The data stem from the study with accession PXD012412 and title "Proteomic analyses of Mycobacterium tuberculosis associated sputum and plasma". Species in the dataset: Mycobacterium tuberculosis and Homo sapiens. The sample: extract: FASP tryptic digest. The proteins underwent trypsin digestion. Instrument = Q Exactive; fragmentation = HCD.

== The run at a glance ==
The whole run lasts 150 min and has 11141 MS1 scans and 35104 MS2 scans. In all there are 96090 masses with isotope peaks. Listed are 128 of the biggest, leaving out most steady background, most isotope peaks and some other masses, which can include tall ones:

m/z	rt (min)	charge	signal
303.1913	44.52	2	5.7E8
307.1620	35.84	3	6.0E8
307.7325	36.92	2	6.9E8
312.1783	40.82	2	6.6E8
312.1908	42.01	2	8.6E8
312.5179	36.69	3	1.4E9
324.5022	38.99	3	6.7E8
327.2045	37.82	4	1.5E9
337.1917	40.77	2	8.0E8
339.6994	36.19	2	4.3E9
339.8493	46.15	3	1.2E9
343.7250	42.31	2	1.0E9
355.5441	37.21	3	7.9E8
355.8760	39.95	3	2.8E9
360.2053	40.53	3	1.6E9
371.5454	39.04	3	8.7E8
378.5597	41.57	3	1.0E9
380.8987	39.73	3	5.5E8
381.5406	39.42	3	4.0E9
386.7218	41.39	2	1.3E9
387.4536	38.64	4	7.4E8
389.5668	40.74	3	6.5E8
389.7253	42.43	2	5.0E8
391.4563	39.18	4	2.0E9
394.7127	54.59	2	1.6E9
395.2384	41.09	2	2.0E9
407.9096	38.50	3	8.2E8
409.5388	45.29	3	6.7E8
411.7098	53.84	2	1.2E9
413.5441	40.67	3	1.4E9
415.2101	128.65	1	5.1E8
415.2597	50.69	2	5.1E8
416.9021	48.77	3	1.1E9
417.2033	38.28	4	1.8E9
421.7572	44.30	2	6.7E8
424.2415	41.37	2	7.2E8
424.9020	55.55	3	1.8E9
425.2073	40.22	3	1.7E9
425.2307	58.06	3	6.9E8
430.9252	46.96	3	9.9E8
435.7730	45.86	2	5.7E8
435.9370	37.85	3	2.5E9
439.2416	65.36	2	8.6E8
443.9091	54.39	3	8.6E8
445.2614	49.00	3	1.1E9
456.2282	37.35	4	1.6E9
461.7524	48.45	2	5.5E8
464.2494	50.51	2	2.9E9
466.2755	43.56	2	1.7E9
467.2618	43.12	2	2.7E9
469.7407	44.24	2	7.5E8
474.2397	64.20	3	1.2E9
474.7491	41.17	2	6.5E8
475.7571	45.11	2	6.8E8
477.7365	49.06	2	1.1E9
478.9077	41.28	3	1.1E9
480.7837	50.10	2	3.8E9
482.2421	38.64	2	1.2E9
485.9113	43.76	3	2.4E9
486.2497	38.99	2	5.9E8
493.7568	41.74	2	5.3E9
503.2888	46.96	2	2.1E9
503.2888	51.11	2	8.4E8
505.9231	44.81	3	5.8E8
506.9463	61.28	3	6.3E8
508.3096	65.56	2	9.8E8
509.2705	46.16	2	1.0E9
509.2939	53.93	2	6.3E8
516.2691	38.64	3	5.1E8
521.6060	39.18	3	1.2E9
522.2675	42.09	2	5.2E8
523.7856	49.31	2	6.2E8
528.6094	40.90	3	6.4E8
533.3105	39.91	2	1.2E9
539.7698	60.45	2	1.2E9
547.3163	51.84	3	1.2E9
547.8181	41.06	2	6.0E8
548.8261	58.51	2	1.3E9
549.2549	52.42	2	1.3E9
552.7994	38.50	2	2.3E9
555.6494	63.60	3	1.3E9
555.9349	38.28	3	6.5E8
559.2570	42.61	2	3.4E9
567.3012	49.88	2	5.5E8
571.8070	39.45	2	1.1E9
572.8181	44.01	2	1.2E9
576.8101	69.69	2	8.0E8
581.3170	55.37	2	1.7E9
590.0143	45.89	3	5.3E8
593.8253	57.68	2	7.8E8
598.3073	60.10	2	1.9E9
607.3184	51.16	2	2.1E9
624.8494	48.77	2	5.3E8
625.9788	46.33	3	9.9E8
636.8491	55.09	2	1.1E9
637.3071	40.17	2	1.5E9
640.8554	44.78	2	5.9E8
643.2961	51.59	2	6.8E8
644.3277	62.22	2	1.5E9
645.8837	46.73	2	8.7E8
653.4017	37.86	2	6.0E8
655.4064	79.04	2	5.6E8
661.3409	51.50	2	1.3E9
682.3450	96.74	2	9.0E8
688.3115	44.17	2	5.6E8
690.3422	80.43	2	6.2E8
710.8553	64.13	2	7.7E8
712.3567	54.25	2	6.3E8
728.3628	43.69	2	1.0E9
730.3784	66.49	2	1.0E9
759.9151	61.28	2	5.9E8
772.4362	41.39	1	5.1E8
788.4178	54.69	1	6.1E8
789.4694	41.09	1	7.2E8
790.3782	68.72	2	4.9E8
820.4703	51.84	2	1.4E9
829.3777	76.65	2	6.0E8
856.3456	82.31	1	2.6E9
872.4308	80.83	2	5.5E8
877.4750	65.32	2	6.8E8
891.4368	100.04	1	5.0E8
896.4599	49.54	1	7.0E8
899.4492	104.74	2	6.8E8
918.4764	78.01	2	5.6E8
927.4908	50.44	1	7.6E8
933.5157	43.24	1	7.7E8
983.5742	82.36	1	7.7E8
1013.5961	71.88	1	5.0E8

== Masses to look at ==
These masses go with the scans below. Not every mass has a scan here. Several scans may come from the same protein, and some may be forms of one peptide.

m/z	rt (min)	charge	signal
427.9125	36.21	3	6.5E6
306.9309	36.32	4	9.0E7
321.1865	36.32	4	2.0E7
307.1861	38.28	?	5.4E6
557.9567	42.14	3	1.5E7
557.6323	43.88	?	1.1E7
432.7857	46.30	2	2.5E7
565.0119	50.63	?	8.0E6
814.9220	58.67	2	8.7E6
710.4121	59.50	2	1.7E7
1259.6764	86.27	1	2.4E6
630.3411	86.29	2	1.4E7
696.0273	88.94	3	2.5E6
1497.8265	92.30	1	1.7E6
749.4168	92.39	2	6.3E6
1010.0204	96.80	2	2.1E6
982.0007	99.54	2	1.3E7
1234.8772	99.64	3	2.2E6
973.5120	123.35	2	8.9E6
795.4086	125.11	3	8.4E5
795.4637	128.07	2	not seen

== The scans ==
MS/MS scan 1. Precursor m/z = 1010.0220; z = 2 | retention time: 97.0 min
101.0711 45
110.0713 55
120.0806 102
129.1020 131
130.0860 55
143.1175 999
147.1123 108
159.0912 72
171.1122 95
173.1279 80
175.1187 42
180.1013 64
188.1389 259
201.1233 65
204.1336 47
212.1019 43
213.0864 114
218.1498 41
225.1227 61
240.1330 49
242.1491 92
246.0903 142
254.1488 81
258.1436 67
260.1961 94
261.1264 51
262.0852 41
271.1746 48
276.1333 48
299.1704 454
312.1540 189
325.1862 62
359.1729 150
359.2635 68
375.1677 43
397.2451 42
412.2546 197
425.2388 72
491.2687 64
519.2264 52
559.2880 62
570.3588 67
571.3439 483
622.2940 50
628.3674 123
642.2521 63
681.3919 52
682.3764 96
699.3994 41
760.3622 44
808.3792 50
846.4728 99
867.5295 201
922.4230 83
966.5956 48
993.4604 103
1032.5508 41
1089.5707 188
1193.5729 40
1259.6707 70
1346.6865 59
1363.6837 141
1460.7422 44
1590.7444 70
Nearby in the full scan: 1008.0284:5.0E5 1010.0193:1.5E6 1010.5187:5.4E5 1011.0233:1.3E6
Top hit: (cam)-IQLM(ox)NSGIGWFQPDVLK
Match probability: 90%
Other contenders: none in contention
Source protein: BPI fold-containing family B member 1 (BPIFB1, Q8TDL5)
Fragment annotation:
* 101.0711 = immonium Q
* 120.0806 = immonium F
* 129.1020 = y1-18
* 130.0860 = y1-17
* 143.1175 = a1
* 147.1123 = y1
* 159.0912 = immonium W
* 171.1122 = b1
* 213.0864 = internal-PD
* 240.1330 = internal-SGI-18
* 242.1491 = internal-QL
* 258.1436 = internal-SGI
* 260.1961 = y2
* 261.1264 = internal-LM(ox)
* 262.0852 = internal-M(ox)N
* 271.1746 = a2
* 276.1333 = internal-FQ
* 299.1704 = b2
* 312.1540 = internal-PDV
* 359.2635 = y3
* 375.1677 = internal-LM(ox)N
* 412.2546 = b3
* 425.2388 = internal-PDVL
* 559.2880 = b4
* 571.3439 = y5
* 681.3919 = y6-18
* 682.3764 = y6-17
* 699.3994 = y6
* 760.3622 = b6
* 846.4728 = y7
* 1032.5508 = y8
* 1089.5707 = y9
* 1259.6707 = y11
* 1460.7422 = y13
* 1590.7444 = y14-17

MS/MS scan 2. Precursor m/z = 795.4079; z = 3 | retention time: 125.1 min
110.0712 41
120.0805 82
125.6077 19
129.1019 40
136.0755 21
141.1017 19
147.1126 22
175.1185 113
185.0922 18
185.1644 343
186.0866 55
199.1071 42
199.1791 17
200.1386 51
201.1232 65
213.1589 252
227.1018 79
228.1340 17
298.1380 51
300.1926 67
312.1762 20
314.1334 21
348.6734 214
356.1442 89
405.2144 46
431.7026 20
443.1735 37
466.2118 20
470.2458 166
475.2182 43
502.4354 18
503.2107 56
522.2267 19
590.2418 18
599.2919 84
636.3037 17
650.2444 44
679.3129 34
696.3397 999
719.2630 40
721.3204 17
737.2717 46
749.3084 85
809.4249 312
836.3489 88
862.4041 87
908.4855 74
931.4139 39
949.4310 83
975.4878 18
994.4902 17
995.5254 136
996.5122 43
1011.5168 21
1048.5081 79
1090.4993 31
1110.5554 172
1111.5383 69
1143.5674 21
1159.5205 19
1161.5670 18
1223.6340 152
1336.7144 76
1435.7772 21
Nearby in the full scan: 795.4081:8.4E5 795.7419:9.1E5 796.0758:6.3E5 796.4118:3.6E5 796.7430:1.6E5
Top hit: VLSPEEFM(ox)VLLDSVLPESAHR
Match probability: 99%
Other contenders: none in contention
Source protein: BPI fold-containing family B member 1 (BPIFB1, Q8TDL5)
Fragment annotation:
* 110.0712 = immonium H
* 120.0805 = immonium F
* 175.1185 = y1
* 185.0922 = internal-SP
* 185.1644 = a2
* 199.1071 = internal-PE-28
* 201.1232 = internal-LS
* 213.1589 = b2
* 227.1018 = internal-PE
* 300.1926 = b3
* 312.1762 = y2
* 314.1334 = internal-SPE
* 348.6734 = y6^2
* 356.1442 = internal-PEE
* 405.2144 = y7^2
* 443.1735 = internal-SPEE
* 470.2458 = y4
* 503.2107 = internal-PEEF
* 522.2267 = internal-PESAH
* 599.2919 = y5
* 650.2444 = internal-PEEFM(ox)
* 679.3129 = y6-17
* 696.3397 = y6
* 809.4249 = y7
* 908.4855 = y8
* 931.4139 = b8-18
* 949.4310 = b8
* 994.4902 = y17^2
* 995.5254 = y9
* 1048.5081 = b9
* 1110.5554 = y10
* 1143.5674 = b10-18
* 1223.6340 = y11
* 1336.7144 = y12
* 1435.7772 = y13

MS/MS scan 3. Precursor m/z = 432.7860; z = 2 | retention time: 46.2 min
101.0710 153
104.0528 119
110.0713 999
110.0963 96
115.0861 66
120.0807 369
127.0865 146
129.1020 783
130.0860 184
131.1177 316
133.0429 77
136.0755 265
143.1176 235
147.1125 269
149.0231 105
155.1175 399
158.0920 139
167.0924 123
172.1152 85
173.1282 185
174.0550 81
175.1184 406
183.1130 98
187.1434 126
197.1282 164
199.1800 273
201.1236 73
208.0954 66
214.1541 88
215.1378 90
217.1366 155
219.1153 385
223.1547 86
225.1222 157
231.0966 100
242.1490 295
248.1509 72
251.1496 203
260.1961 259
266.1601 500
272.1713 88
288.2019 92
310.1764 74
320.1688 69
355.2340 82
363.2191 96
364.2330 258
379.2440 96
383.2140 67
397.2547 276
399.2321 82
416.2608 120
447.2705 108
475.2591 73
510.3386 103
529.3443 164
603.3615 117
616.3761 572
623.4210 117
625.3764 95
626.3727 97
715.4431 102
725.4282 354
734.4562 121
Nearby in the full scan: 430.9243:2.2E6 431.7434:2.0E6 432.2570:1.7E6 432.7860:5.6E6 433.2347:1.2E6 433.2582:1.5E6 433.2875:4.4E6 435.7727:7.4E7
Top hit: IQLLHKL
Match probability: 45%
Other contenders: none in contention
Source protein: BPI fold-containing family B member 1 (BPIFB1, Q8TDL5) (or a close relative), if the peptide is right
Fragment annotation:
* 101.0710 = immonium Q
* 110.0713 = immonium H
* 214.1541 = a2
* 225.1222 = b2-17
* 242.1490 = b2
* 260.1961 = y2
* 355.2340 = b3
* 364.2330 = internal-LLH
* 379.2440 = y3-18
* 397.2547 = y3
* 510.3386 = y4
* 623.4210 = y5
* 734.4562 = y6-17

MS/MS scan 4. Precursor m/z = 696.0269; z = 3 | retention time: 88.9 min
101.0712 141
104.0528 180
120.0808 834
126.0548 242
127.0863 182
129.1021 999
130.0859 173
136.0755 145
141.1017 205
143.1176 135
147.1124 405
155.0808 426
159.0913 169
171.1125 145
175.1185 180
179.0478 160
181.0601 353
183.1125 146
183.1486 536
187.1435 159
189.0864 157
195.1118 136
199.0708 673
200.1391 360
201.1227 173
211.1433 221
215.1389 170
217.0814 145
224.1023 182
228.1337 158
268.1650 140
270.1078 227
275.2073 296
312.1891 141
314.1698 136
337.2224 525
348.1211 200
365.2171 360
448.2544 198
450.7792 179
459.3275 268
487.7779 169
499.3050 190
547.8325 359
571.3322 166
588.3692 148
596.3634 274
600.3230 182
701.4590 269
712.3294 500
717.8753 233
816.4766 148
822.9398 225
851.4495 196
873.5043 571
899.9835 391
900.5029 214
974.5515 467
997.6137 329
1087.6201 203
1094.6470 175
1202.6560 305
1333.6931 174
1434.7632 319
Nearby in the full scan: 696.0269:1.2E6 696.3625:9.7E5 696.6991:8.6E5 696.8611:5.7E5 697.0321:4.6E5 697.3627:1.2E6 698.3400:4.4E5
Top hit: ESAPGPITMDLTGDLEALKK
Match probability: 99%
Other contenders: none in contention
Source protein: Rho GDP-dissociation inhibitor 2 (ARHGDIB, P52566)
Fragment annotation:
* 104.0528 = immonium M
* 129.1021 = y1-18
* 130.0859 = y1-17
* 147.1124 = y1
* 189.0864 = a2
* 199.0708 = b2-18
* 217.0814 = b2
* 268.1650 = internal-GPI
* 270.1078 = b3-18
* 275.2073 = y2
* 312.1891 = internal-PIT
* 314.1698 = internal-LEA
* 348.1211 = internal-TMD
* 365.2171 = internal-PGPI
* 459.3275 = y4
* 487.7779 = y9^2
* 588.3692 = y5
* 600.3230 = y17^3
* 701.4590 = y6
* 717.8753 = y13^2
* 816.4766 = y7
* 822.9398 = y15^2
* 851.4495 = y16^2
* 873.5043 = y8
* 899.9835 = y17^2
* 974.5515 = y9
* 1087.6201 = y10
* 1202.6560 = y11
* 1333.6931 = y12
* 1434.7632 = y13

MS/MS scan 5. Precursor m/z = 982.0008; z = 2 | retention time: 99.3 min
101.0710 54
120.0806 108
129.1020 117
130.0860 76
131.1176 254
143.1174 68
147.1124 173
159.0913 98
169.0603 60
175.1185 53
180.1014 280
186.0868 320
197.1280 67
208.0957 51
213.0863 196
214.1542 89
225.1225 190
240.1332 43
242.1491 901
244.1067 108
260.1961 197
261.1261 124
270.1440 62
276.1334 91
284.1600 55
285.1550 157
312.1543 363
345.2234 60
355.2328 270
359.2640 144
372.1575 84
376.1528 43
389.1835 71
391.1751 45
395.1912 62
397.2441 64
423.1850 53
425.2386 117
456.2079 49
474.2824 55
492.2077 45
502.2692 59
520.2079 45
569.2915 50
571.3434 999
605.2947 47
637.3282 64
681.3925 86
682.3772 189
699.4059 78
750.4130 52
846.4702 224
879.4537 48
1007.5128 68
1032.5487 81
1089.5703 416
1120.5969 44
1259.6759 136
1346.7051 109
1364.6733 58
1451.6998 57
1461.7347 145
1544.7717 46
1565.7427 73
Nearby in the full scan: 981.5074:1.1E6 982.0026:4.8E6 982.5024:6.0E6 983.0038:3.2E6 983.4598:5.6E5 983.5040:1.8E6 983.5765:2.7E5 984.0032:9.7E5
Compared with scan 1, this peptide measures about 56.04 Da lighter. The peaks in common include that scan's y2, y3, y5, y6, y7, y8, y9 and y11.
Top hit: IQLM(ox)N(deam)SGIGWFQPDVLK
Match probability: 99%
Other contenders: none in contention
Source protein: BPI fold-containing family B member 1 (BPIFB1, Q8TDL5)
Fragment annotation:
* 101.0710 = immonium Q
* 120.0806 = immonium F
* 129.1020 = y1-18
* 130.0860 = y1-17
* 147.1124 = y1
* 159.0913 = immonium W
* 213.0863 = internal-PD
* 214.1542 = a2
* 225.1225 = b2-17
* 242.1491 = b2
* 244.1067 = internal-GW
* 260.1961 = y2
* 261.1261 = internal-LM(ox)
* 276.1334 = internal-FQ
* 312.1543 = internal-PDV
* 355.2328 = b3
* 359.2640 = y3
* 376.1528 = internal-LM(ox)N(deam)
* 389.1835 = internal-QLM(ox)
* 391.1751 = internal-GWF
* 425.2386 = internal-PDVL
* 502.2692 = b4
* 571.3434 = y5
* 681.3925 = y6-18
* 682.3772 = y6-17
* 699.4059 = y6
* 846.4702 = y7
* 1032.5487 = y8
* 1089.5703 = y9
* 1259.6759 = y11
* 1346.7051 = y12
* 1461.7347 = y13
* 1544.7717 = y14-64

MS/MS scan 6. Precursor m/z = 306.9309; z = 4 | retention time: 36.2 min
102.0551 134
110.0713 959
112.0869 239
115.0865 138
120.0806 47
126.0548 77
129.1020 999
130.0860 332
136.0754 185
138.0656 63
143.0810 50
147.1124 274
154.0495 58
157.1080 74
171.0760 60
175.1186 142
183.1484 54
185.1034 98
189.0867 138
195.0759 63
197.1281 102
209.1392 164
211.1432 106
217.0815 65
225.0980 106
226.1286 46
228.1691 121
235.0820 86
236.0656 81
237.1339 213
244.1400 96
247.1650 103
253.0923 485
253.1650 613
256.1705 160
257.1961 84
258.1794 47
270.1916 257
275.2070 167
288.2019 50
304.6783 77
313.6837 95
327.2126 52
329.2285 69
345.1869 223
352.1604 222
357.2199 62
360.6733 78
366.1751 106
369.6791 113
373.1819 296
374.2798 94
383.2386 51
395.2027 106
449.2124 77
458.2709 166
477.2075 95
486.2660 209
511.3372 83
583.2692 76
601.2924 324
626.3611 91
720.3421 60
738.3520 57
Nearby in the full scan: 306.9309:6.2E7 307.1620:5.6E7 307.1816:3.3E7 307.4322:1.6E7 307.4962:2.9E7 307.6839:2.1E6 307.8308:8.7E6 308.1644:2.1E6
Top hit: LRSEIDHVKK
Match probability: 99%
Other contenders: none in contention
Source protein: Keratin, type II cytoskeletal 6A (KRT6A, P02538) (or a close relative), a common contaminant
Fragment annotation:
* 102.0551 = immonium E
* 110.0713 = immonium H
* 112.0869 = immonium R-17
* 129.1020 = y1-18
* 130.0860 = y1-17
* 147.1124 = y1
* 253.1650 = b2-17
* 256.1705 = y4^2
* 257.1961 = y2-18
* 258.1794 = y2-17
* 270.1916 = b2
* 275.2070 = y2
* 304.6783 = y5-18^2
* 313.6837 = y5^2
* 329.2285 = a3
* 352.1604 = internal-DHV
* 357.2199 = b3
* 366.1751 = internal-IDH
* 373.1819 = internal-RSE
* 458.2709 = a4
* 486.2660 = b4
* 511.3372 = y4
* 626.3611 = y5

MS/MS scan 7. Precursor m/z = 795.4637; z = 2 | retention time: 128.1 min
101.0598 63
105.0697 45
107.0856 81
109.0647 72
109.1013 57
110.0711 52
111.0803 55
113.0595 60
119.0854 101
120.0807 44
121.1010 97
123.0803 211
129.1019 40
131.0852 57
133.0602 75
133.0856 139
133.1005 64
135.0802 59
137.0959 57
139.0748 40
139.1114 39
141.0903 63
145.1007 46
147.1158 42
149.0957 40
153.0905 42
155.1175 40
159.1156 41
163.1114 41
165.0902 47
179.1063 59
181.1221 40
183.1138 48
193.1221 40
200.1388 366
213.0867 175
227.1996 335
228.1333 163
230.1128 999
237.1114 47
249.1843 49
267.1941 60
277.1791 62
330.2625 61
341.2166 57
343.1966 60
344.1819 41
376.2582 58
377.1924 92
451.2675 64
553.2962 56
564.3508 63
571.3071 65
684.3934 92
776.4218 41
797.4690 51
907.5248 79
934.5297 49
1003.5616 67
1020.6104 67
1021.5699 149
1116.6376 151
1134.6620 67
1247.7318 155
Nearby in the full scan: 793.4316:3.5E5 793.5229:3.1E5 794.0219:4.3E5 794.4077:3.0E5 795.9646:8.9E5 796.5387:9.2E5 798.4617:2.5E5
Top hit: NIITEIIHSILLPN
Match probability: 99%
Other contenders: none in contention
Source protein: BPI fold-containing family B member 1 (BPIFB1, Q8TDL5)
Fragment annotation:
* 110.0711 = immonium H
* 133.0602 = y1
* 200.1388 = a2
* 213.0867 = y2-17
* 228.1333 = b2
* 230.1128 = y2
* 341.2166 = b3
* 343.1966 = y3
* 344.1819 = internal-ITE
* 451.2675 = internal-IIHS
* 553.2962 = b5-18
* 571.3071 = b5
* 684.3934 = b6
* 776.4218 = y7-17
* 797.4690 = b7
* 934.5297 = b8
* 1003.5616 = b9-18
* 1021.5699 = b9
* 1116.6376 = b10-18
* 1247.7318 = b11

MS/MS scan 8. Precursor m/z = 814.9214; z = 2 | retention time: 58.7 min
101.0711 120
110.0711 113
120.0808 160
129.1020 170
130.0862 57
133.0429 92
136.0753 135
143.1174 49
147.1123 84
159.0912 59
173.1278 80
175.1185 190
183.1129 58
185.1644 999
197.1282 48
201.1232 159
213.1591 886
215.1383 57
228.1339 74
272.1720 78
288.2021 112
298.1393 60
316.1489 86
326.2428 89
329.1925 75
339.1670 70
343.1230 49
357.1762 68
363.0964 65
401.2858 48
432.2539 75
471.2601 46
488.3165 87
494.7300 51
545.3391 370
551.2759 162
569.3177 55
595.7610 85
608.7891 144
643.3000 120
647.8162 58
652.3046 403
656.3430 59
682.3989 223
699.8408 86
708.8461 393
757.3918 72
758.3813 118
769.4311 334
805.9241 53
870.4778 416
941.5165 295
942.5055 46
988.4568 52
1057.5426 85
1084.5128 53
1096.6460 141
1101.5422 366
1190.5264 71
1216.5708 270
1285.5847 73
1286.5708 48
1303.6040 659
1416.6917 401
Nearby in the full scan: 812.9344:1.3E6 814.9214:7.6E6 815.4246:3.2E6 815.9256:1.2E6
Top hit: LVLSDC(cam)ATSHGSLRI
Match probability: 99%
Other contenders: none in contention
Source protein: BPI fold-containing family B member 1 (BPIFB1, Q8TDL5)
Fragment annotation:
* 110.0711 = immonium H
* 133.0429 = immonium C(cam)
* 173.1278 = internal-LS-28
* 183.1129 = internal-LS-18
* 185.1644 = a2
* 201.1232 = internal-LS
* 213.1591 = b2
* 288.2021 = y2
* 298.1393 = internal-LSD-18
* 316.1489 = internal-LSD
* 326.2428 = b3
* 363.0964 = internal-SDC(cam)
* 401.2858 = y3
* 471.2601 = y9^2
* 488.3165 = y4
* 545.3391 = y5
* 551.2759 = y10^2
* 608.7891 = y11^2
* 643.3000 = y12-18^2
* 652.3046 = y12^2
* 682.3989 = y6
* 699.8408 = y13-18^2
* 708.8461 = y13^2
* 758.3813 = y14^2
* 769.4311 = y7
* 805.9241 = prec-18^2
* 870.4778 = y8
* 941.5165 = y9
* 1084.5128 = b10
* 1101.5422 = y10
* 1216.5708 = y11
* 1285.5847 = y12-18
* 1286.5708 = y12-17
* 1303.6040 = y12
* 1416.6917 = y13

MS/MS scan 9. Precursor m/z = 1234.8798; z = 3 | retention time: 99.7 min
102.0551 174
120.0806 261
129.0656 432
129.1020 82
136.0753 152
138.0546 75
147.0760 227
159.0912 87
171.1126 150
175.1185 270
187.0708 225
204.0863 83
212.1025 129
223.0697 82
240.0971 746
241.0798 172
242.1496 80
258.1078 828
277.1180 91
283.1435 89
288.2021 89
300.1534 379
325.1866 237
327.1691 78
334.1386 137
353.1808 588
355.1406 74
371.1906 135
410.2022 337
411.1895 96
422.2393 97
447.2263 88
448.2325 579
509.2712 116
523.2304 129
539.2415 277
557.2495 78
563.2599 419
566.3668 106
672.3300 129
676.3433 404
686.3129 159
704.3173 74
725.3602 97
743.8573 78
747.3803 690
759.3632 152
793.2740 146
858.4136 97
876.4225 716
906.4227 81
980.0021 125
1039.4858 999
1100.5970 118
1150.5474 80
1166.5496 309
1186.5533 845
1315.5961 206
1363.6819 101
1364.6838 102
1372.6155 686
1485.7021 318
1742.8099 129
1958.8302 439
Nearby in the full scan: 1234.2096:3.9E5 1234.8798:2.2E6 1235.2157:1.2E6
Top hit: EVEDC(cam)VTNRPC(cam)GSQVRC(cam)EGFVC(cam)AQTGRC(cam)VNR with an M+2 precursor
Match probability: 15%
Other contenders: GAAAAAAAM(ox)ASETSGHQGYQGFRKEAGDFYYMAGN(deam)K with an M+1 precursor, 15%
Fragment annotation under the best match:
* 102.0551 = a1
* 120.0806 = immonium F
* 175.1185 = y1

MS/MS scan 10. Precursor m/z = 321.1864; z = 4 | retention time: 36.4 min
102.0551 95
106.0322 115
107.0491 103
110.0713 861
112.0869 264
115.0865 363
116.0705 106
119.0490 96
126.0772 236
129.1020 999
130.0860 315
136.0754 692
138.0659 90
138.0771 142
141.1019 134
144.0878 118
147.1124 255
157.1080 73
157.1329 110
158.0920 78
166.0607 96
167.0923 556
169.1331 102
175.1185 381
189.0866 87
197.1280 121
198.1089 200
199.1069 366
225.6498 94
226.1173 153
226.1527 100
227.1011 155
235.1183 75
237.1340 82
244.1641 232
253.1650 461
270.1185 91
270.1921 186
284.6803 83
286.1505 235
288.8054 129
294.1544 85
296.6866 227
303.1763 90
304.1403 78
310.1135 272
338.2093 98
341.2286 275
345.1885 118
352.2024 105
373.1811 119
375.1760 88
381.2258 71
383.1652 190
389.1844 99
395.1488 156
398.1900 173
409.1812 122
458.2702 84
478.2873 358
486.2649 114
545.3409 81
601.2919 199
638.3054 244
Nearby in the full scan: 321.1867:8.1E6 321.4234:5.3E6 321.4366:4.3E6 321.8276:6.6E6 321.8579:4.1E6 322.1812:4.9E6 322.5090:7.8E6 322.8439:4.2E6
Top hit: LRSEIDH(cam)VKK
Match probability: 30%
Other contenders: LRSEIDHVK(cam)K, 5%
The peaks do not settle the modification site.
Source protein: Keratin, type II cytoskeletal 6A (KRT6A, P02538) (or a close relative), a common contaminant, if the peptide is right
Fragment annotation under the best match:
* 102.0551 = immonium E
* 110.0713 = immonium H
* 112.0869 = immonium R-17
* 129.1020 = y1-18
* 130.0860 = y1-17
* 147.1124 = y1
* 253.1650 = b2-17
* 270.1921 = b2
* 284.6803 = y4^2
* 458.2702 = a4
* 486.2649 = b4

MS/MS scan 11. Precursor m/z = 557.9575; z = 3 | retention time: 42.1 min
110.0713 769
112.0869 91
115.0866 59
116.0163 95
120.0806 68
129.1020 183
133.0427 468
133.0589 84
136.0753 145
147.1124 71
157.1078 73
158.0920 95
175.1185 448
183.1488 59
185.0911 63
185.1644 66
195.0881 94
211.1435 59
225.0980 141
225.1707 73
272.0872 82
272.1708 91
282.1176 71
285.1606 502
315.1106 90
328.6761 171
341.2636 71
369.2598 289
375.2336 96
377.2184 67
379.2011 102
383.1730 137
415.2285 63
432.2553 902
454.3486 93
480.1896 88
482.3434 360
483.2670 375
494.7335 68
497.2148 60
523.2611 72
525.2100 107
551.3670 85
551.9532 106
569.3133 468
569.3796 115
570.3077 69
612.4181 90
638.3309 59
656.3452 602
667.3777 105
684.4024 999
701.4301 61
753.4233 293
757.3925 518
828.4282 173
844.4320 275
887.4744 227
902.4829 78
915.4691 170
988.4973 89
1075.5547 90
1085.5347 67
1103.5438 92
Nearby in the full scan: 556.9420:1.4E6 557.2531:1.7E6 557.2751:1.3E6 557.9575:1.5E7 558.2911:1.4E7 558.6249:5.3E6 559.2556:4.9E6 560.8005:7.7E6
Top hit: RLVLSDC(cam)ATSHGSLR
Match probability: 99%
Other contenders: none in contention
Source protein: BPI fold-containing family B member 1 (BPIFB1, Q8TDL5)
Fragment annotation:
* 110.0713 = immonium H
* 112.0869 = immonium R-17
* 133.0427 = immonium C(cam)
* 157.1078 = y1-18
* 158.0920 = y1-17
* 175.1185 = y1
* 195.0881 = internal-HG
* 225.0980 = internal-SH
* 282.1176 = internal-SHG
* 285.1606 = y5^2
* 328.6761 = y6^2
* 341.2636 = a3
* 369.2598 = b3
* 375.2336 = y3
* 379.2011 = y7^2
* 415.2285 = y4-17
* 432.2553 = y4
* 454.3486 = a4
* 482.3434 = b4
* 494.7335 = y9^2
* 551.3670 = b5-18
* 551.9532 = prec-18^3
* 569.3133 = y5
* 569.3796 = b5
* 638.3309 = y6-18
* 656.3452 = y6
* 667.3777 = b6-17
* 684.4024 = b6
* 757.3925 = y7
* 828.4282 = y8
* 844.4320 = b7
* 887.4744 = a8
* 915.4691 = b8
* 1075.5547 = a10
* 1085.5347 = b10-18
* 1103.5438 = b10

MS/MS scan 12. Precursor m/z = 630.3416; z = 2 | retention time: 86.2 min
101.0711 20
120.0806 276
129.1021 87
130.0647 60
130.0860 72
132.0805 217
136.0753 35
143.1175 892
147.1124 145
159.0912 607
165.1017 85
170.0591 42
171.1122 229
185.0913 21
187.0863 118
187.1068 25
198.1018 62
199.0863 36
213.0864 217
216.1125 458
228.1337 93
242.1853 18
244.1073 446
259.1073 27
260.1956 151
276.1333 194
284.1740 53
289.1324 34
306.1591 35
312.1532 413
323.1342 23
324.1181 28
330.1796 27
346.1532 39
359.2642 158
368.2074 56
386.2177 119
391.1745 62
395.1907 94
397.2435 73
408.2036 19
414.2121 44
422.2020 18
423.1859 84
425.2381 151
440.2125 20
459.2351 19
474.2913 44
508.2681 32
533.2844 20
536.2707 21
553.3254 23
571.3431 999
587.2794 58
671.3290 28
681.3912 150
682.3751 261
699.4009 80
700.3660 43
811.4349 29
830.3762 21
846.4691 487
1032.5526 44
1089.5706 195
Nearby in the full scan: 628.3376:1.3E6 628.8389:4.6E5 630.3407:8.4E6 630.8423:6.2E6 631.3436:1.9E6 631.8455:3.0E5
Compared with scan 1, the neutral mass is about 759.36 Da lighter. Recurring here: that scan's y1, y2, y3, y5, y6, y7, y8 and y9.
Top hit: GIGWFQPDVLK
Match probability: 99%
Other contenders: none in contention
Source protein: BPI fold-containing family B member 1 (BPIFB1, Q8TDL5)
Fragment annotation:
* 101.0711 = immonium Q
* 120.0806 = immonium F
* 129.1021 = y1-18
* 130.0860 = y1-17
* 143.1175 = a2
* 147.1124 = y1
* 159.0912 = immonium W
* 171.1122 = b2
* 185.0913 = internal-PD-28
* 213.0864 = internal-PD
* 216.1125 = internal-GW-28
* 228.1337 = b3
* 242.1853 = y2-18
* 244.1073 = internal-GW
* 260.1956 = y2
* 276.1333 = internal-FQ
* 312.1532 = internal-PDV
* 359.2642 = y3
* 386.2177 = a4
* 391.1745 = internal-GWF
* 414.2121 = b4
* 425.2381 = internal-PDVL
* 440.2125 = internal-QPDV
* 474.2913 = y4
* 508.2681 = y8-17^2
* 571.3431 = y5
* 671.3290 = b6-18
* 681.3912 = y6-18
* 682.3751 = y6-17
* 699.4009 = y6
* 846.4691 = y7
* 1032.5526 = y8
* 1089.5706 = y9

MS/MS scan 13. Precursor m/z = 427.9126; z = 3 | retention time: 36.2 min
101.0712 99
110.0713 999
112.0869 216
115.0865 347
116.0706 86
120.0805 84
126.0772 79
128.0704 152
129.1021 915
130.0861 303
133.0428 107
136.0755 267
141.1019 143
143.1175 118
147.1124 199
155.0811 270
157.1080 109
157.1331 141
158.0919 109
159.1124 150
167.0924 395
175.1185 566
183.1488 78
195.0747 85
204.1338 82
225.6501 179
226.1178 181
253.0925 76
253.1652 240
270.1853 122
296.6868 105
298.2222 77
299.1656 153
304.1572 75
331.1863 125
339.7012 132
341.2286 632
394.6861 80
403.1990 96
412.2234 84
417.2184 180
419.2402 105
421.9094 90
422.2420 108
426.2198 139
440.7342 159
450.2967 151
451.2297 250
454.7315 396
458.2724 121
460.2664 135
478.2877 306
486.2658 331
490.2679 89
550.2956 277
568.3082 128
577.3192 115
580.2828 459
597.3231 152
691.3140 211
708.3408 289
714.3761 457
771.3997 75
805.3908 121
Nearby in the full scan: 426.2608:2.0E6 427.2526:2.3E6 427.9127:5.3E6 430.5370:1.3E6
Top hit: LRSEIDH(cam)VKK
Match probability: 30%
Other contenders: LRSEIDHVK(cam)K, 5%
The peaks do not settle the modification site.
Source protein: Keratin, type II cytoskeletal 6A (KRT6A, P02538) (or a close relative), a common contaminant, if the peptide is right
Fragment annotation under the best match:
* 110.0713 = immonium H
* 112.0869 = immonium R-17
* 129.1021 = y1-18
* 130.0861 = y1-17
* 147.1124 = y1
* 253.1652 = b2-17
* 421.9094 = prec-18^3
* 422.2420 = prec-17^3
* 454.7315 = b7^2
* 458.2724 = a4
* 486.2658 = b4
* 568.3082 = b9^2
* 714.3761 = b6

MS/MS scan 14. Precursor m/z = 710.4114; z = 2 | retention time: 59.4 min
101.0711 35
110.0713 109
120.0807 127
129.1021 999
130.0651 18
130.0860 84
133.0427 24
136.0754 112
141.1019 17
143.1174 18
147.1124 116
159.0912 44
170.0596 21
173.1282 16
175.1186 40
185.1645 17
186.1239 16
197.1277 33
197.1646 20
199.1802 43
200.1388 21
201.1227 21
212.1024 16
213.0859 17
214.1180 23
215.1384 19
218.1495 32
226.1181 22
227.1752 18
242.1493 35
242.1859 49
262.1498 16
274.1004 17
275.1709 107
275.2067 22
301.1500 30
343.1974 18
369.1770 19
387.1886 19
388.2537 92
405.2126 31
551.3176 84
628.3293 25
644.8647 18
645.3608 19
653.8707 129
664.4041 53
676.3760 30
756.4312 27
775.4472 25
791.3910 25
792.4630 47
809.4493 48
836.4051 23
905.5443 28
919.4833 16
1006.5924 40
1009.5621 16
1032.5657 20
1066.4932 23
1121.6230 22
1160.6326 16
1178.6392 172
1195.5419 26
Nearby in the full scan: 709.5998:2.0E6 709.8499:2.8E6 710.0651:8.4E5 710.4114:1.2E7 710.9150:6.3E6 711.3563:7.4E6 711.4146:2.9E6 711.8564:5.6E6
Top hit: IKGDTIQLYLGAK
Match probability: 99%
Other contenders: none in contention
Source protein: BPI fold-containing family B member 1 (BPIFB1, Q8TDL5)
Fragment annotation:
* 101.0711 = immonium Q
* 129.1021 = y1-18
* 130.0860 = y1-17
* 136.0754 = immonium Y
* 147.1124 = y1
* 200.1388 = y2-18
* 201.1227 = y2-17
* 218.1495 = y2
* 242.1493 = internal-LGA
* 242.1859 = b2
* 274.1004 = internal-GDT
* 275.1709 = y3
* 301.1500 = internal-KGD
* 343.1974 = internal-TIQ
* 387.1886 = internal-GDTI
* 388.2537 = y4
* 405.2126 = internal-QLY
* 551.3176 = y5
* 644.8647 = y12-18^2
* 645.3608 = y12-17^2
* 653.8707 = y12^2
* 664.4041 = y6
* 792.4630 = y7
* 905.5443 = y8
* 1006.5924 = y9
* 1032.5657 = b9
* 1121.6230 = y10
* 1160.6326 = y11-18
* 1178.6392 = y11

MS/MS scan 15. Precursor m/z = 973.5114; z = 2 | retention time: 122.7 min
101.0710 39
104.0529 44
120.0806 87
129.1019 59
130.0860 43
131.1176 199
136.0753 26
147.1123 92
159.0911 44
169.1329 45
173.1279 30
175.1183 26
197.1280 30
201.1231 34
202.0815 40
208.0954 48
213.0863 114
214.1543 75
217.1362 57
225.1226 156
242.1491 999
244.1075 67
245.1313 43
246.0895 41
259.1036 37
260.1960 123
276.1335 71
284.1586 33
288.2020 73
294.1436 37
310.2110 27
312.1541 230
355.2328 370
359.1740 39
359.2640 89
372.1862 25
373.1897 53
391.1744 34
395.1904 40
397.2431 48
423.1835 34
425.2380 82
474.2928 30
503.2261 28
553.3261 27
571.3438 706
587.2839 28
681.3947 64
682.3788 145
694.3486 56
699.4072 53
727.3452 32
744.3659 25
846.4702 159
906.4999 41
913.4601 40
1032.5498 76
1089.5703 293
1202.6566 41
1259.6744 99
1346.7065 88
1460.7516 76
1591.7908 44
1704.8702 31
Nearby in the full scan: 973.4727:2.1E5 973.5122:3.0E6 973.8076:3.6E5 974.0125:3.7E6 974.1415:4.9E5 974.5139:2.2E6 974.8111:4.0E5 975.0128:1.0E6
Against scan 1, this peptide measures about 73.02 Da lighter. Recurring here: that scan's y3, y5, y6, y7, y8, y9, y11 and y13.
Top hit: IQLMNSGIGWFQPDVLK
Match probability: 99%
Other contenders: none in contention
Source protein: BPI fold-containing family B member 1 (BPIFB1, Q8TDL5)
Fragment annotation:
* 101.0710 = immonium Q
* 104.0529 = immonium M
* 120.0806 = immonium F
* 129.1019 = y1-18
* 130.0860 = y1-17
* 147.1123 = y1
* 159.0911 = immonium W
* 202.0815 = internal-NS
* 213.0863 = internal-PD
* 214.1543 = a2
* 217.1362 = internal-LM-28
* 225.1226 = b2-17
* 242.1491 = b2
* 244.1075 = internal-GW
* 245.1313 = internal-LM
* 246.0895 = internal-MN
* 259.1036 = internal-NSG
* 260.1960 = y2
* 276.1335 = internal-FQ
* 312.1541 = internal-PDV
* 355.2328 = b3
* 359.1740 = internal-LMN
* 359.2640 = y3
* 372.1862 = internal-NSGI
* 373.1897 = internal-QLM
* 391.1744 = internal-GWF
* 425.2380 = internal-PDVL
* 474.2928 = y4
* 571.3438 = y5
* 681.3947 = y6-18
* 682.3788 = y6-17
* 699.4072 = y6
* 727.3452 = b7-17
* 744.3659 = b7
* 846.4702 = y7
* 1032.5498 = y8
* 1089.5703 = y9
* 1202.6566 = y10
* 1259.6744 = y11
* 1346.7065 = y12
* 1460.7516 = y13
* 1591.7908 = y14
* 1704.8702 = y15

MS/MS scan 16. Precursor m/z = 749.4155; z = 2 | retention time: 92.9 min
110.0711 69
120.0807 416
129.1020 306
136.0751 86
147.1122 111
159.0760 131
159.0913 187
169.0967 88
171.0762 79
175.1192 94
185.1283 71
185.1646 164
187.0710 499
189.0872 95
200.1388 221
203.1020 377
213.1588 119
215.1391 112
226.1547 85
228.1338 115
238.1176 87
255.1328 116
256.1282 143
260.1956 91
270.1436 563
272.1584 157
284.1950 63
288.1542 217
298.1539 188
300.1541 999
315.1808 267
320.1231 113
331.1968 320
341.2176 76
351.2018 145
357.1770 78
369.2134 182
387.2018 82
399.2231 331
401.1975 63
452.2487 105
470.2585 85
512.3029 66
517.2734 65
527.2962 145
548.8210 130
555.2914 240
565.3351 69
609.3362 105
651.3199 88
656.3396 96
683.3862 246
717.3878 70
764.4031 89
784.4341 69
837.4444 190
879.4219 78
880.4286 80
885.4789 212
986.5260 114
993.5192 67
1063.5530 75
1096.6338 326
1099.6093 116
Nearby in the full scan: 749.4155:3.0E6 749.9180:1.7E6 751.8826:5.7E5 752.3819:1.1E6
Top hit: DALVLTPASLWKPS
Match probability: 99%
Other contenders: none in contention
Source protein: BPI fold-containing family B member 1 (BPIFB1, Q8TDL5)
Fragment annotation:
* 159.0760 = a2
* 159.0913 = immonium W
* 187.0710 = b2
* 203.1020 = y2
* 238.1176 = internal-PAS-18
* 256.1282 = internal-PAS
* 270.1436 = internal-TPA
* 272.1584 = a3
* 284.1950 = internal-ALV
* 300.1541 = b3
* 331.1968 = y3
* 357.1770 = internal-TPAS
* 369.2134 = internal-PASL
* 387.2018 = internal-SLW
* 399.2231 = b4
* 512.3029 = b5
* 517.2734 = y4
* 555.2914 = internal-PASLW
* 683.3862 = y13-17^2
* 717.3878 = y6
* 885.4789 = y8
* 986.5260 = y9
* 1099.6093 = y10

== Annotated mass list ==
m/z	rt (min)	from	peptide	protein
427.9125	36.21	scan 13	LRSEIDH(cam)VKK (only a guess)	KRT6A (or a close relative), a contaminant, if the peptide is right
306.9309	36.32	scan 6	LRSEIDHVKK	KRT6A (or a close relative), a contaminant
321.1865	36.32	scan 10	LRSEIDH(cam)VKK (only a guess)	KRT6A (or a close relative), a contaminant, if the peptide is right
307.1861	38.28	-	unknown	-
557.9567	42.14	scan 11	RLVLSDC(cam)ATSHGSLR	BPIFB1
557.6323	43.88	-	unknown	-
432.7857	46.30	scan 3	IQLLHKL (only a guess)	BPIFB1 (or a close relative), if the peptide is right
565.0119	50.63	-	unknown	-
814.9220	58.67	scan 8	LVLSDC(cam)ATSHGSLRI	BPIFB1
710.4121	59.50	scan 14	IKGDTIQLYLGAK	BPIFB1
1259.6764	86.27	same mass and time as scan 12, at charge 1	GIGWFQPDVLK	BPIFB1
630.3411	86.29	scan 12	GIGWFQPDVLK	BPIFB1
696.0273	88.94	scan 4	ESAPGPITMDLTGDLEALKK	ARHGDIB
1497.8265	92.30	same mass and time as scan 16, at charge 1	DALVLTPASLWKPS	BPIFB1
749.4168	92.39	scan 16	DALVLTPASLWKPS	BPIFB1
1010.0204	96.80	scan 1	(cam)-IQLM(ox)NSGIGWFQPDVLK	BPIFB1
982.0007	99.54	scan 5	IQLM(ox)N(deam)SGIGWFQPDVLK	BPIFB1
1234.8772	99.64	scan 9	EVEDC(cam)VTNRPC(cam)GSQVRC(cam)EGFVC(cam)AQTGRC(cam)VNR with an M+2 precursor (only a guess)	-
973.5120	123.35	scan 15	IQLMNSGIGWFQPDVLK	BPIFB1
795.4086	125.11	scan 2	VLSPEEFM(ox)VLLDSVLPESAHR	BPIFB1
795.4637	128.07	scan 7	NIITEIIHSILLPN	BPIFB1

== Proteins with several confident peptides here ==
- Scans 1, 2, 5, 7, 8, 11, 12, 14, 15 and 16: 8 peptides of BPI fold-containing family B member 1 (BPIFB1, Q8TDL5). These scans cover residues 152-167, 239-251, 296-316, 407-437 and 466-479 of its 484 residues. Scan 3 may belong here too.